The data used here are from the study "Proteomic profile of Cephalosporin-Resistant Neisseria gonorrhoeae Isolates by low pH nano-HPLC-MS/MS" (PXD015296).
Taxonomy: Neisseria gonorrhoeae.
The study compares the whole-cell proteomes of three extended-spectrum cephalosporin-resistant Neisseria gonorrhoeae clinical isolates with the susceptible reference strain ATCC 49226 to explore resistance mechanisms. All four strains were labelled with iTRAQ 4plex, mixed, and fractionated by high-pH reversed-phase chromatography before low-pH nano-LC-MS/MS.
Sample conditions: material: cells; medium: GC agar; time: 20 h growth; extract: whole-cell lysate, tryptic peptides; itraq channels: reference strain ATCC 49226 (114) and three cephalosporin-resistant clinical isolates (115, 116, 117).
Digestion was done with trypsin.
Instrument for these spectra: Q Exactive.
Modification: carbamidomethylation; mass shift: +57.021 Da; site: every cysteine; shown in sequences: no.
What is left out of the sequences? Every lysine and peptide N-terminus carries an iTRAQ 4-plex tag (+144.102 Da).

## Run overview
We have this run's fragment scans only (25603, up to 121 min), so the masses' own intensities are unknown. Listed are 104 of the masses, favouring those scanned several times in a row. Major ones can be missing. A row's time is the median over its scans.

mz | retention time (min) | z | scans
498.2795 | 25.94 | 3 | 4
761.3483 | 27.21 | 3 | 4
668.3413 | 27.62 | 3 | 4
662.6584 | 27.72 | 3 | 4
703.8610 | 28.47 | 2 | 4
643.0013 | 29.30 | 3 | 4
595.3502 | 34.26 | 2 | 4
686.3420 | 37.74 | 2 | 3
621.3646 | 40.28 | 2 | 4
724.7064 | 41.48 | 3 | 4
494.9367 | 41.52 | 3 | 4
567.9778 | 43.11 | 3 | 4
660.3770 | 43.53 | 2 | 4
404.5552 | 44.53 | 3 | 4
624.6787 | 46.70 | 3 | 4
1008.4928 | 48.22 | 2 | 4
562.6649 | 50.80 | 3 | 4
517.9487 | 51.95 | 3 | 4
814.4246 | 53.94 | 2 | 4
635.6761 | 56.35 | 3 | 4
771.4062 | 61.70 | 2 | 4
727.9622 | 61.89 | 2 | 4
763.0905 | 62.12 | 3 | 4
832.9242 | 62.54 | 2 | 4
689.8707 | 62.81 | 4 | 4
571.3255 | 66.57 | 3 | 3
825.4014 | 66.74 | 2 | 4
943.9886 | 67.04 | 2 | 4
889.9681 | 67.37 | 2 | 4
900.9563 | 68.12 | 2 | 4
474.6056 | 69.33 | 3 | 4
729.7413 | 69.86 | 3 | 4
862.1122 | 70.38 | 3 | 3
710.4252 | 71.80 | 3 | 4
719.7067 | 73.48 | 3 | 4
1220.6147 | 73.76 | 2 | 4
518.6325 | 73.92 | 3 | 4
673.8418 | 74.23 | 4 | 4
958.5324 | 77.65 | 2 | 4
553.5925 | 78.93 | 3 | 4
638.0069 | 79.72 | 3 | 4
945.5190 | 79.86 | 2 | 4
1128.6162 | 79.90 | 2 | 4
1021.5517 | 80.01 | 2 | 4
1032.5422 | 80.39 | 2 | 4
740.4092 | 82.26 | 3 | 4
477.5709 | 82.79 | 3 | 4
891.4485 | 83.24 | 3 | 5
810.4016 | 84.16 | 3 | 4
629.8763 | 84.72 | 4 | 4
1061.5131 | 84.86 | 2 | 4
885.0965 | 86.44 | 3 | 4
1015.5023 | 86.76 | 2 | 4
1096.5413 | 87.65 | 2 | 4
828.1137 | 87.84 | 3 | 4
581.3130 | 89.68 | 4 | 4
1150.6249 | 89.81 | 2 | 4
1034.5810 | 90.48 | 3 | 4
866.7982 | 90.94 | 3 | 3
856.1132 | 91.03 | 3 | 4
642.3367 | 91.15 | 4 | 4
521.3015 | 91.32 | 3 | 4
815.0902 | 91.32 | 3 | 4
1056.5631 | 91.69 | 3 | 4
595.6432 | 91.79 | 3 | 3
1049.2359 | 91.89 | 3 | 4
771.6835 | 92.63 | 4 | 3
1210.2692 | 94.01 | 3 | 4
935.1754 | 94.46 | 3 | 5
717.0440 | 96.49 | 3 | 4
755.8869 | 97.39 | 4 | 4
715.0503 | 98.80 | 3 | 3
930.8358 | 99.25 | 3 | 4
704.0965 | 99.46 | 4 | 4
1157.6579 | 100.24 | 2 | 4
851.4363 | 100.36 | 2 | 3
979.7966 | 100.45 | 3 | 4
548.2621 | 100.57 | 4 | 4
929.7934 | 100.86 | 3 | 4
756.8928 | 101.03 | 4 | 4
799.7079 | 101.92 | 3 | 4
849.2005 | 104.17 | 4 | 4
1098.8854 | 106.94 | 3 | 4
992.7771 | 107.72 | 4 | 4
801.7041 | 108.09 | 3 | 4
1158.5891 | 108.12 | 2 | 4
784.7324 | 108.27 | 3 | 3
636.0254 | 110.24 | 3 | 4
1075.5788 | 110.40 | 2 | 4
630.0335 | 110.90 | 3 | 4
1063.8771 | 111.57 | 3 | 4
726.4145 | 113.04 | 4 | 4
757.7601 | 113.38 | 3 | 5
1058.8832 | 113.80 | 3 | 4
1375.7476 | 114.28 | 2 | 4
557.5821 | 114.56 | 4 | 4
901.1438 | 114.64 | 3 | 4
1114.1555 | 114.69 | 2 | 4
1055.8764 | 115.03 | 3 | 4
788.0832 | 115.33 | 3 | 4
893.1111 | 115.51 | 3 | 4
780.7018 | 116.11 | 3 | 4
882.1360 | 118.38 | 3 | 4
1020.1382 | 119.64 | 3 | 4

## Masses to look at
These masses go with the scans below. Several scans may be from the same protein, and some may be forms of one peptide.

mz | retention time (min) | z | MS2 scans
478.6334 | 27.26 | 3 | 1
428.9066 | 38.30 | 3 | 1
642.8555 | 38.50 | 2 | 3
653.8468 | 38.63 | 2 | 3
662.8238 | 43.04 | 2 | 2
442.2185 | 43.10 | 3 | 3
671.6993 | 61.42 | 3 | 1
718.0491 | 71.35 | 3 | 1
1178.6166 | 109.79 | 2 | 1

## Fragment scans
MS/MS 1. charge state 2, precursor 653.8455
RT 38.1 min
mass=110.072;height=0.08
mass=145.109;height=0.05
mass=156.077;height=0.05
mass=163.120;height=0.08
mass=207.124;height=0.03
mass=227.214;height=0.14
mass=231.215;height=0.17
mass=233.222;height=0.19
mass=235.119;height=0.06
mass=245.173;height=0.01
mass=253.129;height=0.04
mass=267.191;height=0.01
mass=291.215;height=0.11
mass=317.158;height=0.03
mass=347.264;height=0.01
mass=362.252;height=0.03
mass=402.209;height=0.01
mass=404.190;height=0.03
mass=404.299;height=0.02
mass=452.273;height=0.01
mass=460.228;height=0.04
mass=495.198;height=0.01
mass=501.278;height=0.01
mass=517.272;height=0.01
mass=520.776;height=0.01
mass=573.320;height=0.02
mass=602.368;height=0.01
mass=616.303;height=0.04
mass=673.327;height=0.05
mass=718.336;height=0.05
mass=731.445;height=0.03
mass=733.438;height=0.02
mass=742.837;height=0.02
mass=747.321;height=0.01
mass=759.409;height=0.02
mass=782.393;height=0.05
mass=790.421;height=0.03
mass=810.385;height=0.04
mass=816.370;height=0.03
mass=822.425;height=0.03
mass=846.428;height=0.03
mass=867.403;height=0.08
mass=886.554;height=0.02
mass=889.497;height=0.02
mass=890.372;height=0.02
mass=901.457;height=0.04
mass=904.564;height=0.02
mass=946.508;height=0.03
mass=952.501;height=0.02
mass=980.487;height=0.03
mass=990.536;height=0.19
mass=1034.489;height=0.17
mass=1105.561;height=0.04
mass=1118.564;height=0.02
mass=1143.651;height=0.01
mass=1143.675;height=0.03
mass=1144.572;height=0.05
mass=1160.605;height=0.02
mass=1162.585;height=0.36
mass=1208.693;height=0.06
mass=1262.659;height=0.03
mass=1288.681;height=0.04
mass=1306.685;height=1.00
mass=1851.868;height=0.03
Peak assignments: -
Best match: no reliable match

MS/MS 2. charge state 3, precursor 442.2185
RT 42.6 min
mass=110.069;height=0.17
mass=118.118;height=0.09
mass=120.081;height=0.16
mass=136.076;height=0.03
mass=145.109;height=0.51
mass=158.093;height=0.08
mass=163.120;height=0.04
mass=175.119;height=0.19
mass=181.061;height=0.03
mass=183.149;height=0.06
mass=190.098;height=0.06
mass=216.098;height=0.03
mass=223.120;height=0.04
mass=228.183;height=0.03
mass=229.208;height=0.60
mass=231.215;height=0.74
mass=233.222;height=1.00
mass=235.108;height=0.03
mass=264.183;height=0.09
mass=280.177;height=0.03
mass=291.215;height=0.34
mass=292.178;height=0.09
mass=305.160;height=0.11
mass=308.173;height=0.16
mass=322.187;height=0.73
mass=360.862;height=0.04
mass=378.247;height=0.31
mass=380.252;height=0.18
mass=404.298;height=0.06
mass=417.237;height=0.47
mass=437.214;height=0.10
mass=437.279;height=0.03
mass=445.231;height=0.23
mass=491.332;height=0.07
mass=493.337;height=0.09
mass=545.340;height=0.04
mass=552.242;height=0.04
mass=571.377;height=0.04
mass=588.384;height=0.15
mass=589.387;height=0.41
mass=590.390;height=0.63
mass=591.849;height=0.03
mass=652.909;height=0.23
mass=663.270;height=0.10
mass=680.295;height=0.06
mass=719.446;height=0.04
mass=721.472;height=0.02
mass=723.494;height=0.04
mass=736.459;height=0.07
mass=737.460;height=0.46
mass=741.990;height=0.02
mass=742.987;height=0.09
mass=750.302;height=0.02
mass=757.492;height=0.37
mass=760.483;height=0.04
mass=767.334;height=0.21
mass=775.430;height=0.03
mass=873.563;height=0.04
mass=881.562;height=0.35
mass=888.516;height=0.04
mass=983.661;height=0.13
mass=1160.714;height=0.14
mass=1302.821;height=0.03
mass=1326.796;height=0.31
Peak assignments: [(175.119, "y1+ +R"), (322.187, "y2+ +F"), (437.214, "y3+ +D"), (552.242, "y4+ +D"), (680.295, "y5+ +Q"), (767.334, "y6+ +S"), (308.173, "b1+ +Y"), (445.231, "b2+ +H"), (223.120, "b2++"), (158.093, "y1-NH3+"), (305.160, "y2-NH3+"), (663.270, "y5-NH3+"), (750.302, "y6-NH3+"), (280.177, "a1+"), (417.237, "a2+"), (120.081, "immonium F"), (136.076, "immonium Y"), (145.109, "cleaved tag")]
Best match: YHISQDDFR
Match confidence: 99%
Alternative assignments: n/a
From: Lipoprotein NlpD (ESCNG_250011, A0AB74EQQ7)

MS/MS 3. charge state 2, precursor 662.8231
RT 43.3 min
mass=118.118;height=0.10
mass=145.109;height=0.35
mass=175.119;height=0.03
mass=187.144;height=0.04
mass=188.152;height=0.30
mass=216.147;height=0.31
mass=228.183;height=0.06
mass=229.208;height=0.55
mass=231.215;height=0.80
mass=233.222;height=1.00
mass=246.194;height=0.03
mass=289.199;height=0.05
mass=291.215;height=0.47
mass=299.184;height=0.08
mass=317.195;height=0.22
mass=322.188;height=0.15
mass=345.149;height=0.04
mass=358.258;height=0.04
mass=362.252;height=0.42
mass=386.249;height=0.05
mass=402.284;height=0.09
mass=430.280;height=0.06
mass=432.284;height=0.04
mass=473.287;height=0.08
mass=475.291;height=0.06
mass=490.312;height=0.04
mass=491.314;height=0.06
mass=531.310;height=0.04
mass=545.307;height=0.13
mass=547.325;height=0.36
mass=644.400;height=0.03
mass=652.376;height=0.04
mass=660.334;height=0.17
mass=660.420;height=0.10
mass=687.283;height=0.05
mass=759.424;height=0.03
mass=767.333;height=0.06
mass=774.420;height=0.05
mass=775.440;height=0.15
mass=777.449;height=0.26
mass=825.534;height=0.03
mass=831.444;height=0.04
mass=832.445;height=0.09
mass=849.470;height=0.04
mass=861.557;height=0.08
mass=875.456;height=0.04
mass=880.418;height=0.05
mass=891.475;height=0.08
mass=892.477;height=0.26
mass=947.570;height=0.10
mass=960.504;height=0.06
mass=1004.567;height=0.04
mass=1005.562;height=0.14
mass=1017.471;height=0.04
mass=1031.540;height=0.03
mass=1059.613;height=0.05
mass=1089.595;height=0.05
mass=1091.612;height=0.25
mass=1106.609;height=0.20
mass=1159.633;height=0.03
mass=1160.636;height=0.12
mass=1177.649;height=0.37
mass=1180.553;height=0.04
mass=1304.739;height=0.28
The same neutral mass as scan 2, at another charge. Shared peaks include that scan's y1+, y2+ and y6+.
Peak assignments: [(175.119, "y1+ +R"), (322.188, "y2+ +F"), (767.333, "y6+"), (880.418, "y7+ +I"), (1017.471, "y8+ +H"), (145.109, "cleaved tag")]
Best match: YHISQDDFR
Match confidence: 90%
Alternative assignments: n/a
From: Lipoprotein NlpD (ESCNG_250011, A0AB74EQQ7)

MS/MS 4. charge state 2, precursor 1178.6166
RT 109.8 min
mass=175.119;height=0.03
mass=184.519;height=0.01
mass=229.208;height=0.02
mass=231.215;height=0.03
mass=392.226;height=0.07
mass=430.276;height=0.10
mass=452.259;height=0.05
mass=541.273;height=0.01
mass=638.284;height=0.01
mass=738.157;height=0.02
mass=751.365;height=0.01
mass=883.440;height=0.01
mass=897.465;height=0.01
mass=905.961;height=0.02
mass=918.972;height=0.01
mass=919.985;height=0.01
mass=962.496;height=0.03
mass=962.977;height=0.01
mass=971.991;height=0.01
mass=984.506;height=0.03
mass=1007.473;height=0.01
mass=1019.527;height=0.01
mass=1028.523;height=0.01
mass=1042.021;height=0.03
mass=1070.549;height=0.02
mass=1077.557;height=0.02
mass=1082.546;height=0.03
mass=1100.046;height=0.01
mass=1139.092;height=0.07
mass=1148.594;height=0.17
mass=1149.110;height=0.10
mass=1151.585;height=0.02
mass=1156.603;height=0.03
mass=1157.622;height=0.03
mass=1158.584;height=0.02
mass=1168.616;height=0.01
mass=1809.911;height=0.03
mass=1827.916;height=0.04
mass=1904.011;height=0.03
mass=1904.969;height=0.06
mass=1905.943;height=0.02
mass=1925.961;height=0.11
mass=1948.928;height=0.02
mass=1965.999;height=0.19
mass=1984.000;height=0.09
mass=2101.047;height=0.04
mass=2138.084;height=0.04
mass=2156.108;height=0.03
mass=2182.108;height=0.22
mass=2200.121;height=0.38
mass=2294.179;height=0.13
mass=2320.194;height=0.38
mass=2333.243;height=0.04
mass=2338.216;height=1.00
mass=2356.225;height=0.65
Peak assignments: -
Best match: unknown

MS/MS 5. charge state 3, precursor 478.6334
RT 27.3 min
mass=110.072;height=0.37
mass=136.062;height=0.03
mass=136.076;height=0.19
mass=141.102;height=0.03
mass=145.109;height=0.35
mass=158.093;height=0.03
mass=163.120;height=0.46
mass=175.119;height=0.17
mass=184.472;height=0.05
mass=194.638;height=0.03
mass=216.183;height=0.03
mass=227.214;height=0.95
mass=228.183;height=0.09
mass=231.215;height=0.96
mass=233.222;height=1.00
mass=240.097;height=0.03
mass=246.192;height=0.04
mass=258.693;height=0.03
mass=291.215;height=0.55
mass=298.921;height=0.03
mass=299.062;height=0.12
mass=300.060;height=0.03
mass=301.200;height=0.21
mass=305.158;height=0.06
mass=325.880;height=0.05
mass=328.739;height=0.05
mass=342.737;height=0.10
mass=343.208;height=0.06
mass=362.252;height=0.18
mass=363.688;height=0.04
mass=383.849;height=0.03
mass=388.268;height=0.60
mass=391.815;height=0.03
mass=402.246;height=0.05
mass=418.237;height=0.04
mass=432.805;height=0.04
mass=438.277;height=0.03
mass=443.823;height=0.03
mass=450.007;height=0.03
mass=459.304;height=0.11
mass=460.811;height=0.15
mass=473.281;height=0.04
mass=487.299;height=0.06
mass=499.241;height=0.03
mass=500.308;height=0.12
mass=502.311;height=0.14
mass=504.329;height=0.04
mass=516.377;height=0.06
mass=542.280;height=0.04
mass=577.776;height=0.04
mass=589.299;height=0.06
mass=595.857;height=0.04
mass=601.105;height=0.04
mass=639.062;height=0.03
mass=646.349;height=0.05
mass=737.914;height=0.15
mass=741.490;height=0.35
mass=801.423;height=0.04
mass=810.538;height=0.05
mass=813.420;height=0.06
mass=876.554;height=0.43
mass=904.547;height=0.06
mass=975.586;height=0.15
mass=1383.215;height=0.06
Peak assignments: [(291.215, "y1+ +K"), (388.268, "y2+ +P"), (194.638, "y2++"), (459.304, "y3+ +A"), (595.857, "y9++"), (516.377, "b2+ +VK"), (258.693, "b2++"), (342.737, "b4++ +PA"), (741.490, "b5+ +G"), (904.547, "b6+ +Y"), (975.586, "b7+ +A"), (216.183, "a1+"), (876.554, "a6+"), (136.076, "immonium Y"), (145.109, "cleaved tag")]
Best match: VKPAGYAAPK
Match confidence: 99%
Alternative assignments: n/a
From: Lipoprotein NlpD (ESCNG_250011, A0AB74EQQ7)

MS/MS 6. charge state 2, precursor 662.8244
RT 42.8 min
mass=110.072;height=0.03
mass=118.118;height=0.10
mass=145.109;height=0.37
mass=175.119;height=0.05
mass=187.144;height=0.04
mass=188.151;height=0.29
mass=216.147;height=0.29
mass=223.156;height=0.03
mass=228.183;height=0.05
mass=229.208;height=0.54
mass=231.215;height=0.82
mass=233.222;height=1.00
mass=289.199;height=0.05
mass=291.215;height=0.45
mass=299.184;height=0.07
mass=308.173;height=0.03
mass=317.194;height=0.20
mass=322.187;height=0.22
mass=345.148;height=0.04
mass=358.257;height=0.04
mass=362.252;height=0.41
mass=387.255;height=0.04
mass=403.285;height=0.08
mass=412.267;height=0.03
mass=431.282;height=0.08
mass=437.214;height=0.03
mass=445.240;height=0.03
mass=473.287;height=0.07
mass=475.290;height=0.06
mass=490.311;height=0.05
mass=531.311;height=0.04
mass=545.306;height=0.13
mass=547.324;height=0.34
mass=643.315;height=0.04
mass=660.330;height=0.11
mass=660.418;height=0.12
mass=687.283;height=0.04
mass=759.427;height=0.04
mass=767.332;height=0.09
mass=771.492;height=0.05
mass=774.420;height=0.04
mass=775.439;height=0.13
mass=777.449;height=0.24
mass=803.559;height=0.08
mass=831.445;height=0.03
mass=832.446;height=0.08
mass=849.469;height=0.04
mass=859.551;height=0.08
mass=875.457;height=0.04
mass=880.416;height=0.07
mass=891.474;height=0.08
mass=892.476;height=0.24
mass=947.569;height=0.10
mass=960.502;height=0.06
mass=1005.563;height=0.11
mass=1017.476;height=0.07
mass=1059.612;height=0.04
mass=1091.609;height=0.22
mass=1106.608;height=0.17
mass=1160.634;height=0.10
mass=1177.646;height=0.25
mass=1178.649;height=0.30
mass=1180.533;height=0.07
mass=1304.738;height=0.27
Same neutral mass as scan 2, at another charge and at about the same time. Shared peaks include scan 2's b1+, y1+, y2+, y3+ and y6+.
Peak assignments: [(175.119, "y1+ +R"), (322.187, "y2+ +F"), (437.214, "y3+ +D"), (767.332, "y6+ +SQD"), (880.416, "y7+ +I"), (1017.476, "y8+ +H"), (308.173, "b1+ +Y"), (110.072, "immonium H"), (145.109, "cleaved tag")]
Best match: YHISQDDFR
Match confidence: 90%
Alternative assignments: n/a
From: Lipoprotein NlpD (ESCNG_250011, A0AB74EQQ7)

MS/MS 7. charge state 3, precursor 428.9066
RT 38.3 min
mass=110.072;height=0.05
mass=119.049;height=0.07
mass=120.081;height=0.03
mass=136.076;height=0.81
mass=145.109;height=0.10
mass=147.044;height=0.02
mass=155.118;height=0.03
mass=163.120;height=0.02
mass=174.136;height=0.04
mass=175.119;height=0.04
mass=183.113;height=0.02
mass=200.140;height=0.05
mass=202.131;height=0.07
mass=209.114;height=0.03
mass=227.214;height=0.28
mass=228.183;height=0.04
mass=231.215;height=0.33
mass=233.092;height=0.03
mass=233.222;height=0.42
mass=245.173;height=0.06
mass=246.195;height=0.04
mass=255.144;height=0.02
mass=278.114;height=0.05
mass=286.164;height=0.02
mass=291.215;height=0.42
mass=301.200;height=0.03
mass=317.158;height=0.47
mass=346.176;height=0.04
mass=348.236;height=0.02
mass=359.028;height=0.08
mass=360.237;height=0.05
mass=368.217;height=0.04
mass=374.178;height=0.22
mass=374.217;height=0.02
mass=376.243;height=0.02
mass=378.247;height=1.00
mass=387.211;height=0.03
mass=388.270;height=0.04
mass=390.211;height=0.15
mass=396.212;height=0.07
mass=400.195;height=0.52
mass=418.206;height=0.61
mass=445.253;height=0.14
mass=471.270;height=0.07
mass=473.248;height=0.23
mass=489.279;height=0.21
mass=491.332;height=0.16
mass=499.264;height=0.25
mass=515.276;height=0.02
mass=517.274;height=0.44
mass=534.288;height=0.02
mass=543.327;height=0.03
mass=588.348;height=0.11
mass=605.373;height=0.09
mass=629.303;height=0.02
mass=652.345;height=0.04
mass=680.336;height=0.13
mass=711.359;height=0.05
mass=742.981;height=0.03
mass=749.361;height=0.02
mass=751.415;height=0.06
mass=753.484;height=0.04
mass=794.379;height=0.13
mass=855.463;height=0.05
Peak assignments: [(291.215, "y1+ +K"), (378.247, "y2+ +S"), (491.332, "y3+ +I"), (605.373, "y4+ +N"), (202.131, "b1+ +G"), (317.158, "b2+ +D"), (418.206, "b3+ +T"), (517.274, "b4+ +V"), (680.336, "b5+ +Y"), (794.379, "b6+ +N"), (360.237, "y2-H2O+"), (588.348, "y4-NH3+"), (751.415, "y5-NH3+"), (400.195, "b3-H2O+"), (499.264, "b4-H2O+"), (174.136, "a1+"), (390.211, "a3+"), (489.279, "a4+"), (652.345, "a5+"), (278.114, "int YN"), (136.076, "immonium Y"), (145.109, "cleaved tag")]
Best match: GDTVYNISK
Match confidence: 99%
Alternative assignments: n/a
From: Lipoprotein NlpD (ESCNG_250011, A0AB74EQQ7)

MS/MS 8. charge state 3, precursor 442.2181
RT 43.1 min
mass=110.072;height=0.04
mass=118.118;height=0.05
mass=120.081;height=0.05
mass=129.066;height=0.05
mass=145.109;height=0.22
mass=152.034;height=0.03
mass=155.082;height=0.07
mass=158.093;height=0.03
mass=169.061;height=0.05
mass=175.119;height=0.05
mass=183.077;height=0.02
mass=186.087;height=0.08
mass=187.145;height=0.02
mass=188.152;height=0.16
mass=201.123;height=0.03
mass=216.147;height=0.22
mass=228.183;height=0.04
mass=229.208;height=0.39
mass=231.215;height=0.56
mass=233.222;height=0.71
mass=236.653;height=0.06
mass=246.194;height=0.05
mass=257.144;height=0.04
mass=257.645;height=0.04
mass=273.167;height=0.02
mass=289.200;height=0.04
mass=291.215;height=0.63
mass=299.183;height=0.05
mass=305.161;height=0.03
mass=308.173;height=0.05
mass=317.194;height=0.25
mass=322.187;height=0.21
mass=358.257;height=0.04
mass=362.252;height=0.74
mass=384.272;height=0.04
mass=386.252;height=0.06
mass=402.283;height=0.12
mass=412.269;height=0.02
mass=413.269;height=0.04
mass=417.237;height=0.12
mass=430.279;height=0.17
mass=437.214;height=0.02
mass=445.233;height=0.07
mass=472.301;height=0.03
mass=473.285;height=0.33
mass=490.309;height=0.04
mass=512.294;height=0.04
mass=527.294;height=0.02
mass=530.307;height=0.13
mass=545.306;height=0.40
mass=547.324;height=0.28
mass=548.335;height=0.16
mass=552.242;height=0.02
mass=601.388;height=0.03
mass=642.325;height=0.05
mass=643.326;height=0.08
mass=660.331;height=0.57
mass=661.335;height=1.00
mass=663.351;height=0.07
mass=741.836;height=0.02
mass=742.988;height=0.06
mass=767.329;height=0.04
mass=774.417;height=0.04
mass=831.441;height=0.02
The same neutral mass as scan 3, at another charge and at about the same time. The peaks in common include scan 3's y1+, y2+ and y6+.
Peak assignments: [(175.119, "y1+ +R"), (322.187, "y2+ +F"), (437.214, "y3+ +D"), (552.242, "y4+ +D"), (767.329, "y6+ +SQ"), (308.173, "b1+ +Y"), (445.233, "b2+ +H"), (158.093, "y1-NH3+"), (305.161, "y2-NH3+"), (417.237, "a2+"), (110.072, "immonium H"), (120.081, "immonium F"), (145.109, "cleaved tag")]
Best match: YHISQDDFR
Match confidence: 90%
Alternative assignments: n/a
From: Lipoprotein NlpD (ESCNG_250011, A0AB74EQQ7)

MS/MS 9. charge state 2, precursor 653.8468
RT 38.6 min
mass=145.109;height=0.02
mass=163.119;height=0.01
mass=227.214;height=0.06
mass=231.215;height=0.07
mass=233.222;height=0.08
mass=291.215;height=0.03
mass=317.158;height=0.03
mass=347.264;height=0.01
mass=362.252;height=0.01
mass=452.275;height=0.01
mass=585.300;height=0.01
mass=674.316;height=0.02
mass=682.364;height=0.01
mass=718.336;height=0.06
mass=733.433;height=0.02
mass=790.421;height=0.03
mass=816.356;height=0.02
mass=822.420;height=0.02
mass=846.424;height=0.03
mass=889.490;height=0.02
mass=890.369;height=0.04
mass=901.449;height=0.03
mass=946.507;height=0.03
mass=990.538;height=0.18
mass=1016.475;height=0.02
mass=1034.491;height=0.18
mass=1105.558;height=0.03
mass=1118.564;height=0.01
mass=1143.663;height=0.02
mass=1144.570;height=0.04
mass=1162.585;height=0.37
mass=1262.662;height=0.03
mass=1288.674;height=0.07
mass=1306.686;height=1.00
Peak assignments: -
Best match: unassigned

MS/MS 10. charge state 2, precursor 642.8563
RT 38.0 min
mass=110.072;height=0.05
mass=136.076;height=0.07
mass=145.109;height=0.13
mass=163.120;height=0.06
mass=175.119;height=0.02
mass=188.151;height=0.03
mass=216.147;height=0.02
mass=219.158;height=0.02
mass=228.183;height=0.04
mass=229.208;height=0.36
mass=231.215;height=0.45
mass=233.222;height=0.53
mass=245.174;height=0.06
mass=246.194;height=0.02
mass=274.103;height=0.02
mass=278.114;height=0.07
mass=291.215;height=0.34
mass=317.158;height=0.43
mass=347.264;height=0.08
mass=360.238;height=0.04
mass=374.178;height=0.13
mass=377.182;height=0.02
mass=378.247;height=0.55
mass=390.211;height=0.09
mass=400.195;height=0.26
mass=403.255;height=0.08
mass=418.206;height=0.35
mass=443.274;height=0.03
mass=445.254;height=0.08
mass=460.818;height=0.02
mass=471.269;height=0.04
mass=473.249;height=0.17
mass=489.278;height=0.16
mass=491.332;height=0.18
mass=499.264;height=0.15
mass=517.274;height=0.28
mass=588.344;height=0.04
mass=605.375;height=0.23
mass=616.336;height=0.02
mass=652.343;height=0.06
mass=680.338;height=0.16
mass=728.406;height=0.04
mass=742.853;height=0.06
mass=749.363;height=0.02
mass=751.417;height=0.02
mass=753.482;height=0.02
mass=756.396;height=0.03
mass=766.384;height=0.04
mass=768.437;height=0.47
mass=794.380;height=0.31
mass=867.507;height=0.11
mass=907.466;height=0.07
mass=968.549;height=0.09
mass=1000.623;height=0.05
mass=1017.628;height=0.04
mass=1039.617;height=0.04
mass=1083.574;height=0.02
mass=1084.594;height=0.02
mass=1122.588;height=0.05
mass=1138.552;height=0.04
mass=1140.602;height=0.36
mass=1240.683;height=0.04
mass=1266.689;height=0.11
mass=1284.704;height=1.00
Same neutral mass as scan 7, at another charge and at about the same time. Shared peaks include scan 7's b3+, b4+, b5+, b6+, y1+, y2+, y3+ and y4+.
Peak assignments: [(291.215, "y1+ +K"), (378.247, "y2+ +S"), (491.332, "y3+ +I"), (605.375, "y4+ +N"), (768.437, "y5+ +Y"), (867.507, "y6+ +V"), (968.549, "y7+ +T"), (1083.574, "y8+ +D"), (317.158, "b2+ +GD"), (418.206, "b3+ +T"), (517.274, "b4+ +V"), (680.338, "b5+ +Y"), (794.380, "b6+ +N"), (907.466, "b7+ +I"), (360.238, "y2-H2O+"), (588.344, "y4-NH3+"), (751.417, "y5-NH3+"), (400.195, "b3-H2O+"), (499.264, "b4-H2O+"), (390.211, "a3+"), (489.278, "a4+"), (652.343, "a5+"), (766.384, "a6+"), (1284.704, "parent+"), (278.114, "int YN"), (377.182, "int VYN"), (136.076, "immonium Y"), (145.109, "cleaved tag")]
Best match: GDTVYNISK
Match confidence: 99%
Alternative assignments: n/a
From: Lipoprotein NlpD (ESCNG_250011, A0AB74EQQ7)

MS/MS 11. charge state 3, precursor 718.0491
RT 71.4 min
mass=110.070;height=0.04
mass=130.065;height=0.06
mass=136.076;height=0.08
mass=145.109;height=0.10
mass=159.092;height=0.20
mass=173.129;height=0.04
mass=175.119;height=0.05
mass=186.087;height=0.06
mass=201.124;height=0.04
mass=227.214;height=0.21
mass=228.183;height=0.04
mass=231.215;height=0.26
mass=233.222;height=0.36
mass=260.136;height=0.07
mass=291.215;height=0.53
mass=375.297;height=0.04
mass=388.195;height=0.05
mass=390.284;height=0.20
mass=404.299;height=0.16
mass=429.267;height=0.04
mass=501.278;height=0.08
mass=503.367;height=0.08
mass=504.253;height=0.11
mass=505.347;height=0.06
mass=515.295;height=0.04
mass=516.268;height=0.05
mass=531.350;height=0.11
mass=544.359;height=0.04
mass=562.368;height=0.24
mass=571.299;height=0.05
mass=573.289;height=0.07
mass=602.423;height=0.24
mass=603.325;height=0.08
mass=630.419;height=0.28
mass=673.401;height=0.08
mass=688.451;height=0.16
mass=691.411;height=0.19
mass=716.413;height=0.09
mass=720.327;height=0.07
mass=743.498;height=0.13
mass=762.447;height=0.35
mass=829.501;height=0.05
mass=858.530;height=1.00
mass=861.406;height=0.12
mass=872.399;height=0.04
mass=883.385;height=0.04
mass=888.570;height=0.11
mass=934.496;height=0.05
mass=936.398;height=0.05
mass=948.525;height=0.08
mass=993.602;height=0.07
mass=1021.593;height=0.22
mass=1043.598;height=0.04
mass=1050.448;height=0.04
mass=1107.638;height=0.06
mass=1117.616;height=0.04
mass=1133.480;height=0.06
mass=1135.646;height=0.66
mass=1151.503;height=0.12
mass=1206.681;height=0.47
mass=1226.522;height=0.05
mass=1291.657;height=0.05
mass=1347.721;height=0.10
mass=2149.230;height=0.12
Peak assignments: [(291.215, "y1+ +K"), (390.284, "y2+ +V"), (503.367, "y3+ +I"), (688.451, "y5+ +GQ"), (888.570, "y7+ +SI"), (516.268, "b3+ +AWN"), (573.289, "b4+ +G"), (720.327, "b5+ +M[Oxidation]"), (936.398, "b7+ +TD"), (1050.448, "b8+ +N"), (1151.503, "b9+ +T"), (872.399, "b7-CH4SO+"), (1133.480, "b9-H2O+"), (159.092, "immonium W"), (145.109, "cleaved tag")]
Best match: AWNGM[Oxidation]TDNTLSIGQIVK
Match confidence: 99%
Alternative assignments: n/a
From: Lipoprotein NlpD (ESCNG_250011, A0AB74EQQ7)
Probably co-isolated: KNVLDYNAWAEGTLK (3+, m/z 718.73): y2+ 404.299, y3+ 505.347, b2+ 531.350, y4+ 562.368, b3+ 630.419, y5+ 691.411, b4+ 743.498, y6+ 762.447, b5+ 858.530, y7+ 948.525, b6+ 1021.593, b8+ 1206.681

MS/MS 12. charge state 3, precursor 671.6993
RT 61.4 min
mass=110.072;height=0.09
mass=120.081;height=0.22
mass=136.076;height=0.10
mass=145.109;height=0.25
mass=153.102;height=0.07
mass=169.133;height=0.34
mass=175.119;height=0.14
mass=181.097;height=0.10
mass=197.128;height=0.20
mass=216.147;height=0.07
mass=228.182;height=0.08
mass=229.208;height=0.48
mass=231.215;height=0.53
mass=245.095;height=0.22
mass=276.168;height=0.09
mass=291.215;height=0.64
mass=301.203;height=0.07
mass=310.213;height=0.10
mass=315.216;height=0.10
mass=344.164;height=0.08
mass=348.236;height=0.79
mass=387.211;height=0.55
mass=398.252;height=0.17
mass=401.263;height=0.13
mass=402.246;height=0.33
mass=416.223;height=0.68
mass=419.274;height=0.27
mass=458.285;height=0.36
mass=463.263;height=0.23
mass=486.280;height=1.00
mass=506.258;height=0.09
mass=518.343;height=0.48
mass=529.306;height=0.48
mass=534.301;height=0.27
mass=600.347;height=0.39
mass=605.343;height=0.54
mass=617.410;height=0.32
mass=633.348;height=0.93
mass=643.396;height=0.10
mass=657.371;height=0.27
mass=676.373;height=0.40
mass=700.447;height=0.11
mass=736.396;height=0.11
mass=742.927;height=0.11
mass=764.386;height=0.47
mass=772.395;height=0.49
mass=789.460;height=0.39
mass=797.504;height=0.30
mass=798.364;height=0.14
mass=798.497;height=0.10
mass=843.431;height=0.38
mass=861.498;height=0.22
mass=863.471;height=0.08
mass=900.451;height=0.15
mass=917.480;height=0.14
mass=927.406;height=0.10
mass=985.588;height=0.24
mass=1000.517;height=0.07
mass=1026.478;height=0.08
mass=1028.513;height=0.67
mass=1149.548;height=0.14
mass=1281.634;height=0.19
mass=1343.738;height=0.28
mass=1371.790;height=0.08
Peak assignments: [(291.215, "y1+ +K"), (348.236, "y2+ +G"), (463.263, "y3+ +D"), (534.301, "y4+ +A"), (605.343, "y5+ +A"), (676.373, "y6+ +A"), (789.460, "y7+ +L"), (985.588, "y9+ +PV"), (301.203, "b2+ +GV"), (416.223, "b3+ +D"), (529.306, "b4+ +I"), (600.347, "b5+ +A"), (657.371, "b6+ +G"), (772.395, "b7+ +N[Deamidated]"), (843.431, "b8+ +A"), (900.451, "b9+ +G"), (1028.513, "b10+ +Q"), (1000.517, "a10+"), (310.213, "int PVL"), (145.109, "cleaved tag")]
Best match: GVDIAGN[Deamidated]AGQPVLAAADGK
Match confidence: 99%
Alternative assignments: n/a
From: Lipoprotein NlpD (ESCNG_250011, A0AB74EQQ7)

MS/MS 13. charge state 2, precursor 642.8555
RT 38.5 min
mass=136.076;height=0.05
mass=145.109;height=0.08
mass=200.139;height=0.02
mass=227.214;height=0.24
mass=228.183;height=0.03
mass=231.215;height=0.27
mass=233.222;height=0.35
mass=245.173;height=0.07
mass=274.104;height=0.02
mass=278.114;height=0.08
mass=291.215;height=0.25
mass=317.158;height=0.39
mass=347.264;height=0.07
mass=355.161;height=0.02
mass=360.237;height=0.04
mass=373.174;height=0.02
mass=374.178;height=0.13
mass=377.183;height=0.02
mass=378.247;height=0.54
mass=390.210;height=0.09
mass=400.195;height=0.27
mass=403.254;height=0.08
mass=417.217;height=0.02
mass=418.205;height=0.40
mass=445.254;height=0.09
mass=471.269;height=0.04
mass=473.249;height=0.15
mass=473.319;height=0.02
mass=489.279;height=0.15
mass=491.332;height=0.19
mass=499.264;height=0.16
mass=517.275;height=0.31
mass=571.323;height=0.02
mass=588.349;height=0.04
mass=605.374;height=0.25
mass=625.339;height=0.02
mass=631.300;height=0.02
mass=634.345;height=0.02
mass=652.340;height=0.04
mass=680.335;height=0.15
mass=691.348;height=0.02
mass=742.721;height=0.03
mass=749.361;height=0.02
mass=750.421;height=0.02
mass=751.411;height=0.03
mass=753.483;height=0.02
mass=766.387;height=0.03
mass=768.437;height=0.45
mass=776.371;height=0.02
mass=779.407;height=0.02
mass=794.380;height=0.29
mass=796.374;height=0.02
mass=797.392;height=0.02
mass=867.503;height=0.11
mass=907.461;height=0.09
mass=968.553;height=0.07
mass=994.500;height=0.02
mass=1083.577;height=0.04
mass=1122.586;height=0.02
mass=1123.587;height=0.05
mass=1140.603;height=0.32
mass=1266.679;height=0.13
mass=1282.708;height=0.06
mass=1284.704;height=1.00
The same neutral mass as scan 7, at another charge and at about the same time. Recurring here: that scan's b3+, b4+, b5+, b6+, y1+, y2+, y3+ and y4+.
Peak assignments: [(291.215, "y1+ +K"), (378.247, "y2+ +S"), (491.332, "y3+ +I"), (605.374, "y4+ +N"), (768.437, "y5+ +Y"), (867.503, "y6+ +V"), (968.553, "y7+ +T"), (1083.577, "y8+ +D"), (317.158, "b2+ +GD"), (418.205, "b3+ +T"), (517.275, "b4+ +V"), (680.335, "b5+ +Y"), (794.380, "b6+ +N"), (907.461, "b7+ +I"), (994.500, "b8+ +S"), (360.237, "y2-H2O+"), (473.319, "y3-H2O+"), (588.349, "y4-NH3+"), (750.421, "y5-H2O+"), (751.411, "y5-NH3+"), (400.195, "b3-H2O+"), (499.264, "b4-H2O+"), (776.371, "b6-H2O+"), (390.210, "a3+"), (489.279, "a4+"), (652.340, "a5+"), (766.387, "a6+"), (634.345, "parent-NH3++"), (1284.704, "parent+"), (278.114, "int YN"), (377.183, "int VYN"), (136.076, "immonium Y"), (145.109, "cleaved tag")]
Best match: GDTVYNISK
Match confidence: 99%
Alternative assignments: n/a
From: Lipoprotein NlpD (ESCNG_250011, A0AB74EQQ7)

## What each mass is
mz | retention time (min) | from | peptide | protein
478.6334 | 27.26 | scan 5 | VKPAGYAAPK | Lipoprotein NlpD (A0AB74EQQ7)
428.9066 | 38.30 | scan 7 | GDTVYNISK | Lipoprotein NlpD (A0AB74EQQ7)
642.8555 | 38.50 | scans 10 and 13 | GDTVYNISK | Lipoprotein NlpD (A0AB74EQQ7)
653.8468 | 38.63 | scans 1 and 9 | no label | -
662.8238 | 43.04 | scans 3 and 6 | YHISQDDFR | Lipoprotein NlpD (A0AB74EQQ7)
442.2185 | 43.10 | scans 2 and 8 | YHISQDDFR | Lipoprotein NlpD (A0AB74EQQ7)
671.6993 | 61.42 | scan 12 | GVDIAGN[Deamidated]AGQPVLAAADGK | Lipoprotein NlpD (A0AB74EQQ7)
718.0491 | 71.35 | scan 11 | AWNGM[Oxidation]TDNTLSIGQIVK | Lipoprotein NlpD (A0AB74EQQ7)
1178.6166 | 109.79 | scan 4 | no label | -

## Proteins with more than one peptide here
- Scans 2, 3, 5, 6, 7, 8, 10, 11, 12 and 13: 5 peptides of Lipoprotein NlpD (ESCNG_250011, A0AB74EQQ7). These scans cover residues 149-157, 159-194 and 279-297 of its 376 residues.